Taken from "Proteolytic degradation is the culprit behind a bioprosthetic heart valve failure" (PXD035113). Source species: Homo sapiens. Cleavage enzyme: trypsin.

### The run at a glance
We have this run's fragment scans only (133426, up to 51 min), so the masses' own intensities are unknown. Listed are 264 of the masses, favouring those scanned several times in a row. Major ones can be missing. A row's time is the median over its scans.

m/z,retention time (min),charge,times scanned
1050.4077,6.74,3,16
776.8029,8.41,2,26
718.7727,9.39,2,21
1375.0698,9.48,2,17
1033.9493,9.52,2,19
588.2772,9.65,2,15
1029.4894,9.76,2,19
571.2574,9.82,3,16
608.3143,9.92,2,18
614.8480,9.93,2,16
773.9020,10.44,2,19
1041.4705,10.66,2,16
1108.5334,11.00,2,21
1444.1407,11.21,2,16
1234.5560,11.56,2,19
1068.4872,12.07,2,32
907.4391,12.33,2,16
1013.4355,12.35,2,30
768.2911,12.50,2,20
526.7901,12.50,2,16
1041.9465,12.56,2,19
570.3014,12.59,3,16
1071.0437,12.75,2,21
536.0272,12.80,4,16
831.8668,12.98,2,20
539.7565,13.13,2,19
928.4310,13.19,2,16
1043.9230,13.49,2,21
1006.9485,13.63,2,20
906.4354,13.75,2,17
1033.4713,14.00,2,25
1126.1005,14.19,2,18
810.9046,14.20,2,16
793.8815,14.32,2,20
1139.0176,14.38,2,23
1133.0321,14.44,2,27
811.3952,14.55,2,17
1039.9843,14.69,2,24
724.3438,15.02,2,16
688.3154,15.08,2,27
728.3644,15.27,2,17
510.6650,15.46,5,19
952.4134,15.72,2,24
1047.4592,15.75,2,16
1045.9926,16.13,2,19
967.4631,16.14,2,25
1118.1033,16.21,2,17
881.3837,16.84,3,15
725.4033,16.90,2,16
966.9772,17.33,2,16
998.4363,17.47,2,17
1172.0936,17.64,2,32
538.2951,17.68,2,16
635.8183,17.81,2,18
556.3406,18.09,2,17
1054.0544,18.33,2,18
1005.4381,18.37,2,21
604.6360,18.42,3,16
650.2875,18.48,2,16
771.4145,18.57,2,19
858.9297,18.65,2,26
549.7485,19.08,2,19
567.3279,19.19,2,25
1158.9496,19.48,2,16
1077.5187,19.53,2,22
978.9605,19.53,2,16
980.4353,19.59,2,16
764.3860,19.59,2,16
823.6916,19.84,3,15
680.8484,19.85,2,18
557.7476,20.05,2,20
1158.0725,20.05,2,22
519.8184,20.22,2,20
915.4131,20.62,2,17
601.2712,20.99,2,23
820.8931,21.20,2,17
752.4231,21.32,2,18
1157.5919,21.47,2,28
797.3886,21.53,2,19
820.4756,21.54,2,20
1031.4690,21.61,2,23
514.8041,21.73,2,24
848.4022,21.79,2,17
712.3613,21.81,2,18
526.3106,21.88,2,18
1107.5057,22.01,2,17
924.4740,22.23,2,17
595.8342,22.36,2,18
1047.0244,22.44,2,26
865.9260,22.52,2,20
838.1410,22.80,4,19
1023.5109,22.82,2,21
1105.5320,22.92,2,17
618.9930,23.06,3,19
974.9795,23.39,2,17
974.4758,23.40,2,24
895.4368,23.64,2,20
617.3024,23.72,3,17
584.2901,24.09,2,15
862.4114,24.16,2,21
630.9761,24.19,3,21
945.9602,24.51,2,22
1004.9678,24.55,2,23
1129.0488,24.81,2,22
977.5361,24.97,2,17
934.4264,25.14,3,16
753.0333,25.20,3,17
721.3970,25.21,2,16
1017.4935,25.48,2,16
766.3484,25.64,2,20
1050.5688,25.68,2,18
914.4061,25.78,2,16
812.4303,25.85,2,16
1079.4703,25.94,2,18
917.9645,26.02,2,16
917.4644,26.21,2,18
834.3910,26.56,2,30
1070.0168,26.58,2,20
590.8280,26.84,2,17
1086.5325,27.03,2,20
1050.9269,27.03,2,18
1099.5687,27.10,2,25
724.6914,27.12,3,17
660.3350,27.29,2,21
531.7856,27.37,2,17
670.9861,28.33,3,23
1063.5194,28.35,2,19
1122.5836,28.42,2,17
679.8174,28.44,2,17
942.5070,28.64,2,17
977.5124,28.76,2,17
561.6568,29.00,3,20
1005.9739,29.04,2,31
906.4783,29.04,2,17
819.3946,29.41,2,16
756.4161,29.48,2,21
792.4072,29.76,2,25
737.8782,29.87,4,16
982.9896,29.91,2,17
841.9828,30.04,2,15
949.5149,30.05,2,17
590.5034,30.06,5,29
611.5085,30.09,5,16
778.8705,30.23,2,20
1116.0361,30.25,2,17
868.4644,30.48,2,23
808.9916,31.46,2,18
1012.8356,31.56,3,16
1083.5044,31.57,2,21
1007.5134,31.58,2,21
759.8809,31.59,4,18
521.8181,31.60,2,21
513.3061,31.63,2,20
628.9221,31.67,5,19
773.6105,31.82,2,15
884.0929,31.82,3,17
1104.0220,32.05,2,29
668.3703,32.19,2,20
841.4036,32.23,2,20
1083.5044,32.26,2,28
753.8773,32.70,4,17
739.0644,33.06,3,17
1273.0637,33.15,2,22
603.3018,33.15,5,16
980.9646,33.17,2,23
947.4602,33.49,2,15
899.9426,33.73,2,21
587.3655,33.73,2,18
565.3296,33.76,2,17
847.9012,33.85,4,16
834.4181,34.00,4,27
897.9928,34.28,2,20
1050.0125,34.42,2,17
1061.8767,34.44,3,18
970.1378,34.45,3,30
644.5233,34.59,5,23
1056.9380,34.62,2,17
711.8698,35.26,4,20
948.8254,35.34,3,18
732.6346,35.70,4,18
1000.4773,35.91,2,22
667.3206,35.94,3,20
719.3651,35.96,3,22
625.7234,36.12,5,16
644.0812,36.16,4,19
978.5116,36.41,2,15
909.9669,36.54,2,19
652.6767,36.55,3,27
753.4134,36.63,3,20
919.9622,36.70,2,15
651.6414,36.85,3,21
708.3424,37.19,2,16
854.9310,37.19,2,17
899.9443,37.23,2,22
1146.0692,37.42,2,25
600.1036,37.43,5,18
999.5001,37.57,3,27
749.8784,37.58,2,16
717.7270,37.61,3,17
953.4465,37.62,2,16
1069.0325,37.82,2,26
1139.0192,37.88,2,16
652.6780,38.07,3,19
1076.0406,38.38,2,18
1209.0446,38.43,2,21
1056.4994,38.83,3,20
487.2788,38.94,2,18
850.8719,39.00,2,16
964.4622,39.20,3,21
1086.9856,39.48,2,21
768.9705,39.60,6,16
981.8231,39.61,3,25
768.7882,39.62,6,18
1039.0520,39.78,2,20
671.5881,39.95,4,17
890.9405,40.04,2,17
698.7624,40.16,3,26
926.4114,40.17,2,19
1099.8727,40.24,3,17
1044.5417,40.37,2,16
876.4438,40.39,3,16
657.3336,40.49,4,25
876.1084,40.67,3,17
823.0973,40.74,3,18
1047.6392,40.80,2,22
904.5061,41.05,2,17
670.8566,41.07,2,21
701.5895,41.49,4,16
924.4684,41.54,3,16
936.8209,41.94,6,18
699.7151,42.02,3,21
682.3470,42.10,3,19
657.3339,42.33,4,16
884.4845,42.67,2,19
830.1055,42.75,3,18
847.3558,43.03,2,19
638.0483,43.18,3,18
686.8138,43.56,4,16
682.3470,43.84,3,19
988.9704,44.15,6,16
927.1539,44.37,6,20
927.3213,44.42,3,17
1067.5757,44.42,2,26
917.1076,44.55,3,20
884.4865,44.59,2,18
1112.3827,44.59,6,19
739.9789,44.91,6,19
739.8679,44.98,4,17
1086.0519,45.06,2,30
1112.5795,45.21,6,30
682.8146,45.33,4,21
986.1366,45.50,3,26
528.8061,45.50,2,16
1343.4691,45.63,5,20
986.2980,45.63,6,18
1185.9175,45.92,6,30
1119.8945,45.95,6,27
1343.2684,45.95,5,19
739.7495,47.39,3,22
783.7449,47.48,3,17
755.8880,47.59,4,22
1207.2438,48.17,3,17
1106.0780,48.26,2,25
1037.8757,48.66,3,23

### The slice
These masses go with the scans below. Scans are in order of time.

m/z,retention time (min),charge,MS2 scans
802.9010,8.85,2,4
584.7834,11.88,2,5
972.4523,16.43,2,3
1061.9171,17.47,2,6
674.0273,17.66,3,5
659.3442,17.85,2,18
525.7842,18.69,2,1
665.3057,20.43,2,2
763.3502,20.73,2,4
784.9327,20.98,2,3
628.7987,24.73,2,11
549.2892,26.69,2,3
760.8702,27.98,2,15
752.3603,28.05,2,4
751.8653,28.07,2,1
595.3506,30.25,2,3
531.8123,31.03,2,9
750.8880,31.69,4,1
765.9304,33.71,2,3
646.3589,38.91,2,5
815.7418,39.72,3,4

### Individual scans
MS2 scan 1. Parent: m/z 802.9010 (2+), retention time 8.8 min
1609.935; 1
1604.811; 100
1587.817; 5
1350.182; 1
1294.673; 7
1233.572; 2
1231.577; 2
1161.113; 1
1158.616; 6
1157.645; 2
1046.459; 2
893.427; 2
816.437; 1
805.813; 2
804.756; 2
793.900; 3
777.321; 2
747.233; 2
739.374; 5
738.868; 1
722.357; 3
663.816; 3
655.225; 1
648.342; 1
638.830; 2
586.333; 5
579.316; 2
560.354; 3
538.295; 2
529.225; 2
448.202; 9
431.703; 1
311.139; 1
Match: FYHPEKEDGKLNK - highly likely, 90%
Peak labels: b2 (311.139), b3 (448.202), y10++ (579.316), y11-H2O++ (638.830), prec-H2O++ (793.900), b8 (1046.459), b10 (1231.577), y11 (1294.673), prec (1604.811)

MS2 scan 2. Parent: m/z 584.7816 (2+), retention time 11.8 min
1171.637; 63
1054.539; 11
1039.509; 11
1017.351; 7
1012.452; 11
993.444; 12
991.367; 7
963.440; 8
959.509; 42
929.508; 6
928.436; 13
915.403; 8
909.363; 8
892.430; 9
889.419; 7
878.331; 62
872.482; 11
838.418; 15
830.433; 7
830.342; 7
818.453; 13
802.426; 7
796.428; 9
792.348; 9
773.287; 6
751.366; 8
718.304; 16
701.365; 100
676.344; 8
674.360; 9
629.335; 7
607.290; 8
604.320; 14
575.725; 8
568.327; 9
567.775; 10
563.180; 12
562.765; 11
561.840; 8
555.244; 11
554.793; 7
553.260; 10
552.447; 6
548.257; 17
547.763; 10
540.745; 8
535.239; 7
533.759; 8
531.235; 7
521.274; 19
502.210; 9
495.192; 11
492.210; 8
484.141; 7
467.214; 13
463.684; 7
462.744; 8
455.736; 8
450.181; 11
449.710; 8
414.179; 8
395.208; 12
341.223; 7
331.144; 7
Match: [+57.0215]-WSHPPSC[+57.0215]IK - about even, 55%
Peak labels: b2 (331.144), b3-H2O (450.181), y5 (604.320), y6 (701.365), y7 (838.418), b7 (909.363)

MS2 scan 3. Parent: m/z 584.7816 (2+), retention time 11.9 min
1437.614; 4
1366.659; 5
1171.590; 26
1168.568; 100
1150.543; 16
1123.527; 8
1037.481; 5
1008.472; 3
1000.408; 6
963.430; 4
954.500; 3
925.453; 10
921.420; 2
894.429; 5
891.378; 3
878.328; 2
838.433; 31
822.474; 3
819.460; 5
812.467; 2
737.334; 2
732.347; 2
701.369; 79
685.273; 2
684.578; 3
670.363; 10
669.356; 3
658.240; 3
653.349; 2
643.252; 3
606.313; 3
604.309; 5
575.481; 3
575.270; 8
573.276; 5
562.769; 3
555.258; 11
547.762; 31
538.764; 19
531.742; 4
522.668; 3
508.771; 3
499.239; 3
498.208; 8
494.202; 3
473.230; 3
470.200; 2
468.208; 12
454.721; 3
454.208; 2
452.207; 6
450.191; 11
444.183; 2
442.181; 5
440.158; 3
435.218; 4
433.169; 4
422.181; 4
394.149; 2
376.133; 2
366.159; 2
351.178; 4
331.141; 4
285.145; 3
Match: [+57.0215]-WSHPPSC[+57.0215]IK - highly likely, 85%
Peak labels: b2 (331.141), b3-H2O (450.191), y8-NH3++ (454.721), b3 (468.208), internal PPSC[+57.0215]I (555.258), y5 (604.309), y6 (701.369), y7 (838.433), y8 (925.453), prec (1168.568)

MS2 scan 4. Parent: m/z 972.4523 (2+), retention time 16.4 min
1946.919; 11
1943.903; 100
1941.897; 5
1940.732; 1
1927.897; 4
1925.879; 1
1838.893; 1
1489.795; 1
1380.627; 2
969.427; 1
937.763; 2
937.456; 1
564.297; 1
Match: [+57.0215]-HRHPDEAAFFDTASTGK - less likely, 10%; HRH[+57.0215]PDEAAFFDTASTGK - less likely, 5%; H[+57.0215]RHPDEAAFFDTASTGK - less likely, 5%
These differ only in where the modification sits.
Peak labels, taking the likeliest candidate: y6 (564.297), b11 (1380.627), prec (1943.903)

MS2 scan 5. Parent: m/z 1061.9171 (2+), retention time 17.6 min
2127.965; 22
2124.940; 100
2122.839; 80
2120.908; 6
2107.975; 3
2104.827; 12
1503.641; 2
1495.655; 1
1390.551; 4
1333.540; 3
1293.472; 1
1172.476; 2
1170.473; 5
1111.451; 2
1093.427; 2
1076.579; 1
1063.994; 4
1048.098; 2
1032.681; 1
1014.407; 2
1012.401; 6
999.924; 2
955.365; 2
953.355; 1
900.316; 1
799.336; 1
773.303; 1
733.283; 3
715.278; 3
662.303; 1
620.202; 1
Match: EDSC[+57.0215]QLGYSAGPC[+57.0215]M[+15.9949]GMTSR - about even, 45%; EDSC[+57.0215]QLGYSAGPC[+57.0215]MGM[+15.9949]TSR - about even, 45%
These differ only in where the modification sits.
Peak labels, taking the likeliest candidate: b5 (620.202), b6-H2O (715.278), b6 (733.283), b8 (953.355), y8 (955.365), y9 (1012.401), b10-H2O (1093.427), b10 (1111.451), y11 (1170.473), y12 (1333.540), y13 (1390.551), y14 (1503.641), prec (2122.839)

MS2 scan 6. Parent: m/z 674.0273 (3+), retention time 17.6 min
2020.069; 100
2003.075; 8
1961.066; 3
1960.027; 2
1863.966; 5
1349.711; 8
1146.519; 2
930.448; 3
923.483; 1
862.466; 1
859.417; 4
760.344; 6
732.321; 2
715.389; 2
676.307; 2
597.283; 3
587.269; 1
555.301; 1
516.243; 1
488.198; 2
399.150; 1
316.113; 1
Match: RPALNYPVYGETTQVRR - about even, 60%
Peak labels: b6 (715.389), b16++ (923.483), y16 (1863.966), prec (2020.069)
Probable second peptide in the scan: AEDTAVYYC[+57.0215]VR, 2+, precursor 673.81. Ions: b3 (316.113), b5 (488.198), b6 (587.269), y4 (597.283), y5 (760.344), y6 (859.417), y7 (930.448), y9 (1146.519)

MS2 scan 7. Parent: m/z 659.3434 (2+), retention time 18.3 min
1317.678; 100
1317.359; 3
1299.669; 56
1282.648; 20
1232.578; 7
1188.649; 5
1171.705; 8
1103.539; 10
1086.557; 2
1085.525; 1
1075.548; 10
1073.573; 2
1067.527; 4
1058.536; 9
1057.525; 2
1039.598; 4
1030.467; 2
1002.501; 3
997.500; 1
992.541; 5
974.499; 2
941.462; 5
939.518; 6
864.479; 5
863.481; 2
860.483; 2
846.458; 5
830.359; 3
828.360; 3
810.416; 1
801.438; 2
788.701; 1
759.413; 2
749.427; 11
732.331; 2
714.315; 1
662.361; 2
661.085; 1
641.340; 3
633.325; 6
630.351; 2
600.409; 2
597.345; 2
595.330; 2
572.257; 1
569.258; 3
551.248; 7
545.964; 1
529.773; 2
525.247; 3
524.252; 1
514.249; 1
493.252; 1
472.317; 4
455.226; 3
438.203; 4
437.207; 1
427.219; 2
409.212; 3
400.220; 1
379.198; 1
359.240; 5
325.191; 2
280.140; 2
Match: EITGWDEKALR - highly likely, 90%
Peak labels: y3 (359.240), y9-NH3++ (529.773), y8 (974.499), b9 (1030.467), y9-H2O (1057.525), y9-NH3 (1058.536), y9 (1075.548), y10 (1188.649), prec (1317.678)

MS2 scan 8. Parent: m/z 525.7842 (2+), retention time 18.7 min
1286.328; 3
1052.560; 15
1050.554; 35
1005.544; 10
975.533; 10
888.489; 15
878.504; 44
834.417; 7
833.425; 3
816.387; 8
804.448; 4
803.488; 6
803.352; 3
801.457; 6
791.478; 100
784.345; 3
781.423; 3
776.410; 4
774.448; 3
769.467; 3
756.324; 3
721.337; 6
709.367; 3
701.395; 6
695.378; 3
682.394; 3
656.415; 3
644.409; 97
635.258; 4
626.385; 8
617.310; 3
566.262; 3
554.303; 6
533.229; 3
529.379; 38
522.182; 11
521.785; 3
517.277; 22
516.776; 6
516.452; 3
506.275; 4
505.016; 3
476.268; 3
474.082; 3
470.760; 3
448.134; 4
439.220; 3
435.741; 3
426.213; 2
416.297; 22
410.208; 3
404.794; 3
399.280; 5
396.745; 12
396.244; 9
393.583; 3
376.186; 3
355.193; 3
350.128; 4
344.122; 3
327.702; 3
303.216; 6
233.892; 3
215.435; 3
Match: [+57.0215]-DSFDIIKR - about even, 55%; D[+57.0215]SFDIIKR - less likely, 35%
These differ only in where the modification sits.
Peak labels, taking the likeliest candidate: y2 (303.216), internal FDI (376.186), y6++ (396.244), y3 (416.297), prec-H2O++ (516.776), prec-NH3++ (517.277), b4 (522.182), y4 (529.379), b5 (635.258), y5 (644.409), y6-NH3 (774.448), y6 (791.478), y7 (878.504), prec (1050.554)

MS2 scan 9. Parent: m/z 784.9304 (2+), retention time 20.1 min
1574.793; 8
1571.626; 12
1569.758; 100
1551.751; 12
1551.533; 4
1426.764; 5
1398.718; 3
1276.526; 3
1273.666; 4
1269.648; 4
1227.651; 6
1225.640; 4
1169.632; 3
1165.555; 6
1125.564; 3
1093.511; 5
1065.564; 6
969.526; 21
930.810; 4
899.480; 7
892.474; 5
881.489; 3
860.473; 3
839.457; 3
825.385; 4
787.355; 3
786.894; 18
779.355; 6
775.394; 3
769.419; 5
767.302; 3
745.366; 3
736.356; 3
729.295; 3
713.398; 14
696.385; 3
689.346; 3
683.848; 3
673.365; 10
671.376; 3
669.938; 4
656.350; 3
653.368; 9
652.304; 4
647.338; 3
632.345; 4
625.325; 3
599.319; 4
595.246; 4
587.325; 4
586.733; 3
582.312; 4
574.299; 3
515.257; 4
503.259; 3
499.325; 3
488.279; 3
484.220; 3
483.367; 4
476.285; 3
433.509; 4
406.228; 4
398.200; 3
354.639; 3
Match: AATVGSLAGQPLQERA - more likely than not, 80%
Peak labels: y4 (503.259), y5-NH3 (599.319), b8-H2O (653.368), b8 (671.376), y6 (713.398), y10-NH3 (1065.564), y11 (1169.632), y14 (1426.764)

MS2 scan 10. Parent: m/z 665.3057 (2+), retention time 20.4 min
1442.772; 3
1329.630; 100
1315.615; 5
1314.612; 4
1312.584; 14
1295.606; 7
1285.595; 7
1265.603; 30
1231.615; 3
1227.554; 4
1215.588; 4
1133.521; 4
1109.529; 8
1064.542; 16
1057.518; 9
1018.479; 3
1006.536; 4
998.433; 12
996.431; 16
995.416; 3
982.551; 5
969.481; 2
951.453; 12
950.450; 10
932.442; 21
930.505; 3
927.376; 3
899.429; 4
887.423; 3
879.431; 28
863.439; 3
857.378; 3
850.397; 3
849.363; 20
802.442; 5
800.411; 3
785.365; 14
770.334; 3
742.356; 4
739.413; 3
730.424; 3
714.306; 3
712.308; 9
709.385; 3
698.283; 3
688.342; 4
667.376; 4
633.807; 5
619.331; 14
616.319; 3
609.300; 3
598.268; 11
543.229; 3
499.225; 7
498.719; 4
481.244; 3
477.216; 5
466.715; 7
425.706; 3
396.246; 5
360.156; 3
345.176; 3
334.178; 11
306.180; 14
Match: [+57.0215]-YIFHNFM[+15.9949]ER - more likely than not, 80%
Peak labels: a2 (306.180), b2 (334.178), b3 (481.244), y7++ (498.719), y4 (598.268), y5 (712.308), y6-CH4SO (785.365), y6 (849.363), b6 (879.431), y7-CH4SO (932.442), y7 (996.431), y8 (1109.529)

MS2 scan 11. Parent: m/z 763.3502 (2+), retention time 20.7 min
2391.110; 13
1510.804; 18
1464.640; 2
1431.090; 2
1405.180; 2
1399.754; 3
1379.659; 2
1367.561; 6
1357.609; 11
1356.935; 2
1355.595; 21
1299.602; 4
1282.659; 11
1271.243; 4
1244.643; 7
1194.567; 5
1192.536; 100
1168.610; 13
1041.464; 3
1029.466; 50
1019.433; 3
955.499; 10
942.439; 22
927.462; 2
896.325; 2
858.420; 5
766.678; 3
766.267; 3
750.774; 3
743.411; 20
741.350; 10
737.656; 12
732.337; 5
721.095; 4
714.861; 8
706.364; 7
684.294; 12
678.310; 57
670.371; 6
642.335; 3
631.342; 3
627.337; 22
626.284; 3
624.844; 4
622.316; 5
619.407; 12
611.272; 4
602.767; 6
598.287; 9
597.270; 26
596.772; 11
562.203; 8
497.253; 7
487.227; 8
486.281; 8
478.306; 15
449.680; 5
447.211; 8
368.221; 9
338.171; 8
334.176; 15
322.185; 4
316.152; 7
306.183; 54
Match: [+57.0215]-LYYGDDEKYFR - more likely than not, 65%
Peak labels: a2 (306.183), y2 (322.185), b2 (334.176), b3 (497.253), y9++ (596.772), b9++ (602.767), y10++ (678.310), y8 (1029.466), b8 (1041.464), y9 (1192.536), y10 (1355.595)

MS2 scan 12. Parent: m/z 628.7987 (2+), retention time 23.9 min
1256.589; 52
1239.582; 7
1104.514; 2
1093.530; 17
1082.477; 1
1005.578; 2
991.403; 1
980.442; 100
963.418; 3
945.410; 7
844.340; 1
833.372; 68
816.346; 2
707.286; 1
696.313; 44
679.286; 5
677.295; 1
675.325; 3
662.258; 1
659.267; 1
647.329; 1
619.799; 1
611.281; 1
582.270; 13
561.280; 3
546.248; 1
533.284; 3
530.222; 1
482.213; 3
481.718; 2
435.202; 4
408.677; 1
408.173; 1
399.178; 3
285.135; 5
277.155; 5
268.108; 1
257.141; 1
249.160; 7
Match: YIFHNFMER - almost certain, 99%
Peak labels: a2 (249.160), internal FH-CO (257.141), b2 (277.155), internal FH (285.135), internal FHN (399.178), y6-NH3++ (408.677), y3 (435.202), y7-H2O++ (481.718), y7-NH3++ (482.213), internal HNFM (530.222), a4 (533.284), internal FHNF (546.248), b4 (561.280), y4 (582.270), a5 (647.329), b5 (675.325), y5-NH3 (679.286), y5 (696.313), y6-NH3 (816.346), y6 (833.372), y7-NH3 (963.418), y7 (980.442), b8 (1082.477), y8 (1093.530), prec (1256.589)

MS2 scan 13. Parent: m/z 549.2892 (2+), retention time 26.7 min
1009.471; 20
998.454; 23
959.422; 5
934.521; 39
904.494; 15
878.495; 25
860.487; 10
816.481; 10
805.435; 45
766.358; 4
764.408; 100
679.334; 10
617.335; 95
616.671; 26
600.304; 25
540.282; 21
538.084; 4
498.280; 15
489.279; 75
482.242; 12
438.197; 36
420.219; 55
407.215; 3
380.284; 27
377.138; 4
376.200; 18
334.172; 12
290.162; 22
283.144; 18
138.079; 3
Match: YGIFQINSR - almost certain, 99%
Peak labels: b3 (334.172), y3 (376.200), y4 (489.279), prec-H2O++ (540.282), y5-NH3 (600.304), y5 (617.335), y6 (764.408), y8 (934.521)

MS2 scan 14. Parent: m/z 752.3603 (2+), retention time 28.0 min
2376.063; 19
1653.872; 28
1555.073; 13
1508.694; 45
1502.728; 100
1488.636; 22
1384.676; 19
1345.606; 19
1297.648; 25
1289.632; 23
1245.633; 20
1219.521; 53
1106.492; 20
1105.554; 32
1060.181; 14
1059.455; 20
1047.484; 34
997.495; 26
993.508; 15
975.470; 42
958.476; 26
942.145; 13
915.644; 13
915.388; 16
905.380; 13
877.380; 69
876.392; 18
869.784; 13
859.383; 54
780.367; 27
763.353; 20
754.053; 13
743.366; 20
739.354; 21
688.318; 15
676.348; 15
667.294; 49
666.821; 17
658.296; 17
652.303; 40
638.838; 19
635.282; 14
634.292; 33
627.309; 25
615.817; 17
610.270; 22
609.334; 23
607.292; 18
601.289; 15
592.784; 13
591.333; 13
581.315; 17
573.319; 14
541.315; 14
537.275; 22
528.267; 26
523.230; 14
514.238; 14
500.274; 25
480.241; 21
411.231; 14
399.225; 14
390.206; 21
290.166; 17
Match: GLIDEVN[-17.0265]QDFTNR - more likely than not, 70%
Peak labels: y3 (390.206), b4 (399.225), a5 (500.274), b5 (528.267), y4 (537.275), b6-H2O (609.334), y5-H2O (634.292), y5-NH3 (635.282), y5 (652.303), y11-H2O++ (658.296), y11++ (667.294), prec-H2O++ (743.366), y6 (780.367), y7-H2O (859.383), y7 (877.380)

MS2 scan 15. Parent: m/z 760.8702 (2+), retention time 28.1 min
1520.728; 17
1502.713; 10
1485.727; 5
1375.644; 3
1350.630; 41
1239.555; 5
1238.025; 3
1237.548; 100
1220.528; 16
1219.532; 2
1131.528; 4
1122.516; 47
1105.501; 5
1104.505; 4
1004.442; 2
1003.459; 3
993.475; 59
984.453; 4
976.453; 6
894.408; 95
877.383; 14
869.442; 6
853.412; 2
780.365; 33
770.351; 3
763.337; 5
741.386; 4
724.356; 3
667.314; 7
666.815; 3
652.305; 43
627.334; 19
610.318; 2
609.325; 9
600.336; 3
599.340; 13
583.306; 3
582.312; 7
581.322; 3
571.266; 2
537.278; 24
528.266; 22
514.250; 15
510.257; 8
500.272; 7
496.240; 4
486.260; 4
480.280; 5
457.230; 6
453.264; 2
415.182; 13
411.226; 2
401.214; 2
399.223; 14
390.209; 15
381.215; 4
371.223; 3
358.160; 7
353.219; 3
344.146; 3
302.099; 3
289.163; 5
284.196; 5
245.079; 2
Match: GLIDEVNQDFTNR - almost certain, 99%
Peak labels: internal DE (245.079), b3 (284.196), y2 (289.163), internal DEV (344.146), internal IDE (358.160), b4-H2O (381.215), y3 (390.209), b4 (399.223), internal IDEV (457.230), a5 (500.272), b5-H2O (510.257), b5 (528.266), y4 (537.278), a6 (599.340), b6-H2O (609.325), b6 (627.334), y5 (652.305), y11-H2O++ (666.815), b7-NH3 (724.356), b7 (741.386), y6-NH3 (763.337), y6 (780.365), b8 (869.442), y7-NH3 (877.383), y7 (894.408), y8-NH3 (976.453), b9 (984.453), y8 (993.475), y9-H2O (1104.505), y9-NH3 (1105.501), y9 (1122.516), b10 (1131.528), y10-H2O (1219.532), y10-NH3 (1220.528), y10 (1237.548), y11 (1350.630), prec (1520.728)

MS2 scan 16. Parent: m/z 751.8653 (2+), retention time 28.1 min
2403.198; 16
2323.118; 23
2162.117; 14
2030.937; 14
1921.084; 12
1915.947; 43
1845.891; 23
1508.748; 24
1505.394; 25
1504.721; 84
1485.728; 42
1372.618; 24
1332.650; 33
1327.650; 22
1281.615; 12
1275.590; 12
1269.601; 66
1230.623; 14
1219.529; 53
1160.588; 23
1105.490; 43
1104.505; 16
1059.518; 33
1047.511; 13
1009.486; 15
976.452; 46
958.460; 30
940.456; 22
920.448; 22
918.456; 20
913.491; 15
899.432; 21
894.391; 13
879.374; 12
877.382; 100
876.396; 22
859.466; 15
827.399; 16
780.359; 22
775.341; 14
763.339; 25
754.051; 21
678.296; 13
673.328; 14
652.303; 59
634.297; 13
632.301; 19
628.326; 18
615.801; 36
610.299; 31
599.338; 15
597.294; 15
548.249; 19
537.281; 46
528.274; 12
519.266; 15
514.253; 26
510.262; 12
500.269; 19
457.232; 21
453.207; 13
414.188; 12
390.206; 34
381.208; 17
Match: no peptide assigned

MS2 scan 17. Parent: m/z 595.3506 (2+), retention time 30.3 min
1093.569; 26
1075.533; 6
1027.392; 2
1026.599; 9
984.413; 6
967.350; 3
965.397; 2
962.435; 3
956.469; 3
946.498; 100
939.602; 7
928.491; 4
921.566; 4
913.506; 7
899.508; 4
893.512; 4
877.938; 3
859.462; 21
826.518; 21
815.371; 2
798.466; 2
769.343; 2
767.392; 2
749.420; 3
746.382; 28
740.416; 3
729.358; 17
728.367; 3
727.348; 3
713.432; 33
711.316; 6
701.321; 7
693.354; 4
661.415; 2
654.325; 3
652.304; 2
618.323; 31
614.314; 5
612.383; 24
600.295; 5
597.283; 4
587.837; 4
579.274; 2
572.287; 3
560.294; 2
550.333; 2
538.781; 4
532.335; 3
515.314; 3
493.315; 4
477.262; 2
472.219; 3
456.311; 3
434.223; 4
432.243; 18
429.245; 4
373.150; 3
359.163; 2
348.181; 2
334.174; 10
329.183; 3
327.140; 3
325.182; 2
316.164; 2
Match: YSIITPNILR - more likely than not, 80%
Peak labels: y5 (612.383), y6 (713.432), y7 (826.518), y8 (939.602)

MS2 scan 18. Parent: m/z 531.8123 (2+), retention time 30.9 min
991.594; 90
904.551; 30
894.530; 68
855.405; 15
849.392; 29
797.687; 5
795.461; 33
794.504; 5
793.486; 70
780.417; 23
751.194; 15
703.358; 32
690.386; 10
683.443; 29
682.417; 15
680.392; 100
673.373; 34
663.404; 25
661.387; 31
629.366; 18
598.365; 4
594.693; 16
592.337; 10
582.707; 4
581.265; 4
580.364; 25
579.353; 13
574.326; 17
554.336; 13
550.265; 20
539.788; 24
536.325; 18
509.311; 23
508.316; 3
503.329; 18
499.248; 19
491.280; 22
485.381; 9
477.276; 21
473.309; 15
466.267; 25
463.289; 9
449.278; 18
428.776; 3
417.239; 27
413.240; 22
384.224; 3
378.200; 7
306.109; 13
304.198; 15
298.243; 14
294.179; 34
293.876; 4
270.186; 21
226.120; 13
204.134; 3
Match: APTLTLYVGK - almost certain, 99%
Peak labels: y2 (204.134), internal TLY (378.200), internal PTLT (413.240), y4 (466.267), y5 (579.353), y6 (680.392), y7 (793.486), y8 (894.530), y9 (991.594)

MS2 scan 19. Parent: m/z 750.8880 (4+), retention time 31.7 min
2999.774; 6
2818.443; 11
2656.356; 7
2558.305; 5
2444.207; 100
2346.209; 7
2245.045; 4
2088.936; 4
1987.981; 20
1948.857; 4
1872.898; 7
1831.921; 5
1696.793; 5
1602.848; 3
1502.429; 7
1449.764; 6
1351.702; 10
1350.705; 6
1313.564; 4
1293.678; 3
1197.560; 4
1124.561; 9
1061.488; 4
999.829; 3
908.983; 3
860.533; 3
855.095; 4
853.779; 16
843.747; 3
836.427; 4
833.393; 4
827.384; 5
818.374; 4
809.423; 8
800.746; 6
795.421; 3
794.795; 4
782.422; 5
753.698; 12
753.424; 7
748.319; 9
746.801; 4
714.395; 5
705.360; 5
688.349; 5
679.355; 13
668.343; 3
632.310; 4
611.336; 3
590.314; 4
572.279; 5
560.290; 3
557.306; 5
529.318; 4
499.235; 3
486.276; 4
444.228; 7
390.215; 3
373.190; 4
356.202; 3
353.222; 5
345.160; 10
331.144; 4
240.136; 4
Match: IAC[+57.0215]VLPVLM[+15.9949]DGIQSHPQKPFYTVGE[+57.0215]K - less likely, 30%; IAC[+57.0215]VLPVLM[+15.9949]DGIQSHPQKPFYTVGEK[+57.0215] - less likely, 5%
These differ only in where the modification sits.
Peak labels, taking the likeliest candidate: internal AC[+57.0215]V (331.144), b3 (345.160), internal C[+57.0215]VL (373.190), b4 (444.228), a5 (529.318), b5 (557.306), y5 (590.314), b7 (753.424), y19++ (1124.561), y11 (1350.705), y17 (1987.981), y21 (2444.207), y23 (2656.356)

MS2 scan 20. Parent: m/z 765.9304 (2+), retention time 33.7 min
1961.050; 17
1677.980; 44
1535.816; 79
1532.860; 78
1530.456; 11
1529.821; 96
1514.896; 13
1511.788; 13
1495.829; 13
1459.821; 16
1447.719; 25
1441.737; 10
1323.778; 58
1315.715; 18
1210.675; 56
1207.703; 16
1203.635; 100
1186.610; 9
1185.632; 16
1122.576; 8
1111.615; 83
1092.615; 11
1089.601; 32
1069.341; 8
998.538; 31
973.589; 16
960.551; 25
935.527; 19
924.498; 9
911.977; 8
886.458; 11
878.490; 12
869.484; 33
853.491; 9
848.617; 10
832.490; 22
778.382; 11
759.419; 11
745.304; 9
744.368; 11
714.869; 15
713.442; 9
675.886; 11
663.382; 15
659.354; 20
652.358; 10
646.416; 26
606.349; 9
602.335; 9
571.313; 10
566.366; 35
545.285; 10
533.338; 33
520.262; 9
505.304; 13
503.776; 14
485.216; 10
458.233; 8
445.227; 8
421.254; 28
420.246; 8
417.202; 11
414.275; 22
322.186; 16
Match: TLINEQWLLTTAK - almost certain, 99%
Peak labels: y4 (420.246), y5 (533.338), b5 (571.313), y6 (646.416), y7 (832.490), y8 (960.551), b8 (998.538), y9 (1089.601), b9 (1111.615), y10-H2O (1185.632), y10-NH3 (1186.610), y10 (1203.635)

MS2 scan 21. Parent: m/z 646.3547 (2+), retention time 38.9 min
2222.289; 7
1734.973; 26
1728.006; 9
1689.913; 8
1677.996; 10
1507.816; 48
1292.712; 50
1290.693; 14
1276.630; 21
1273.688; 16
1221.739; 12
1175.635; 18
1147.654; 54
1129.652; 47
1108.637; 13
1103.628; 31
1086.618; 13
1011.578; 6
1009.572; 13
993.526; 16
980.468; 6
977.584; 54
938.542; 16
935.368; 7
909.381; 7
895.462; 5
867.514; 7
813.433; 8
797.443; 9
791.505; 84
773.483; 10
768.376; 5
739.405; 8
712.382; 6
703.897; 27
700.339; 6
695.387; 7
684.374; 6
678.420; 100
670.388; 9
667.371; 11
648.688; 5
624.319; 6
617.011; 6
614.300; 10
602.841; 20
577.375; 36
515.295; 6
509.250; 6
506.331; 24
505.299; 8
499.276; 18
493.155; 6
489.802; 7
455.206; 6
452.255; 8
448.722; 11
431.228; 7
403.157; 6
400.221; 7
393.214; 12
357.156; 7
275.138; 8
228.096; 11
Match: GSST[-18.0106]WLTAFVLK - about even, 45%; GSS[-18.0106]TWLTAFVLK - about even, 40%
These differ only in where the modification sits.
Peak labels, taking the likeliest candidate: internal ST[-18.0106]W (357.156), y4 (506.331), y5 (577.375), b6 (614.300), y6 (678.420), b8-H2O (768.376), y7 (791.505), y8 (977.584), y10-H2O (1129.652), y10 (1147.654)

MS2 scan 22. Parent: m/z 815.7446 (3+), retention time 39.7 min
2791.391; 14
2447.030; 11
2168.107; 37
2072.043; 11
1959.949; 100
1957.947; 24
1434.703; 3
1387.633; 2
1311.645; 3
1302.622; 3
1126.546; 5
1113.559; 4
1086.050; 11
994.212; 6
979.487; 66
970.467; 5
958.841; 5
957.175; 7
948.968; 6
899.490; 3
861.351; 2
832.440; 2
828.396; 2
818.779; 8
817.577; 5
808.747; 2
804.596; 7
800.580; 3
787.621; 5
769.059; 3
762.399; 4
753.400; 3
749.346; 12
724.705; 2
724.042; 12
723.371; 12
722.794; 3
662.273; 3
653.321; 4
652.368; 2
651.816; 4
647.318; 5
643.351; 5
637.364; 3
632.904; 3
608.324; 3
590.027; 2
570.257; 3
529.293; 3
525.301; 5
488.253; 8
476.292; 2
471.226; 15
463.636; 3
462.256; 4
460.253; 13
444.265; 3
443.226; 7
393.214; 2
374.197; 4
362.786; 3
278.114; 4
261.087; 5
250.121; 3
Match: YNPIPSVQLMGN[+0.9840]GFHFLAGEPR - about even, 40%
Peak labels: a2 (250.121), b2-NH3 (261.087), b2 (278.114), a4 (460.253), b4-NH3 (471.226), b4 (488.253), internal PSVQL (525.301), y12++ (651.816), y20+++ (723.371), b7-H2O (753.400), y18-H2O++ (970.467), y18++ (979.487), y10-NH3 (1113.559), b10-NH3 (1126.546), y12 (1302.622), y18 (1957.947), y20 (2168.107)

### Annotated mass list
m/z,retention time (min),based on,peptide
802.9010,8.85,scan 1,FYHPEKEDGKLNK
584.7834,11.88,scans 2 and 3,[+57.0215]-WSHPPSC[+57.0215]IK
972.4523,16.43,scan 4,[+57.0215]-HRHPDEAAFFDTASTGK (only a guess)
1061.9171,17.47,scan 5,EDSC[+57.0215]QLGYSAGPC[+57.0215]M[+15.9949]GMTSR (site uncertain)
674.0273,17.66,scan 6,RPALNYPVYGETTQVRR (uncertain)
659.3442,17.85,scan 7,EITGWDEKALR
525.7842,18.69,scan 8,[+57.0215]-DSFDIIKR (site uncertain)
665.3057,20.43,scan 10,[+57.0215]-YIFHNFM[+15.9949]ER (uncertain)
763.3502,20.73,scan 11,[+57.0215]-LYYGDDEKYFR (uncertain)
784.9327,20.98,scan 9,AATVGSLAGQPLQERA (uncertain)
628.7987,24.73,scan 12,YIFHNFMER
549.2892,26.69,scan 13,YGIFQINSR
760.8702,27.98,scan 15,GLIDEVNQDFTNR
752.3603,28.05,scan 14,GLIDEVN[-17.0265]QDFTNR (uncertain)
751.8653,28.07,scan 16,not assigned
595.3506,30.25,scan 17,YSIITPNILR (uncertain)
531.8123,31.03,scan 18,APTLTLYVGK
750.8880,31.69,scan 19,IAC[+57.0215]VLPVLM[+15.9949]DGIQSHPQKPFYTVGE[+57.0215]K (only a guess)
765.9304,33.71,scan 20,TLINEQWLLTTAK
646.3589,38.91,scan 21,GSST[-18.0106]WLTAFVLK (site uncertain)
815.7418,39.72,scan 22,YNPIPSVQLMGN[+0.9840]GFHFLAGEPR (only a guess)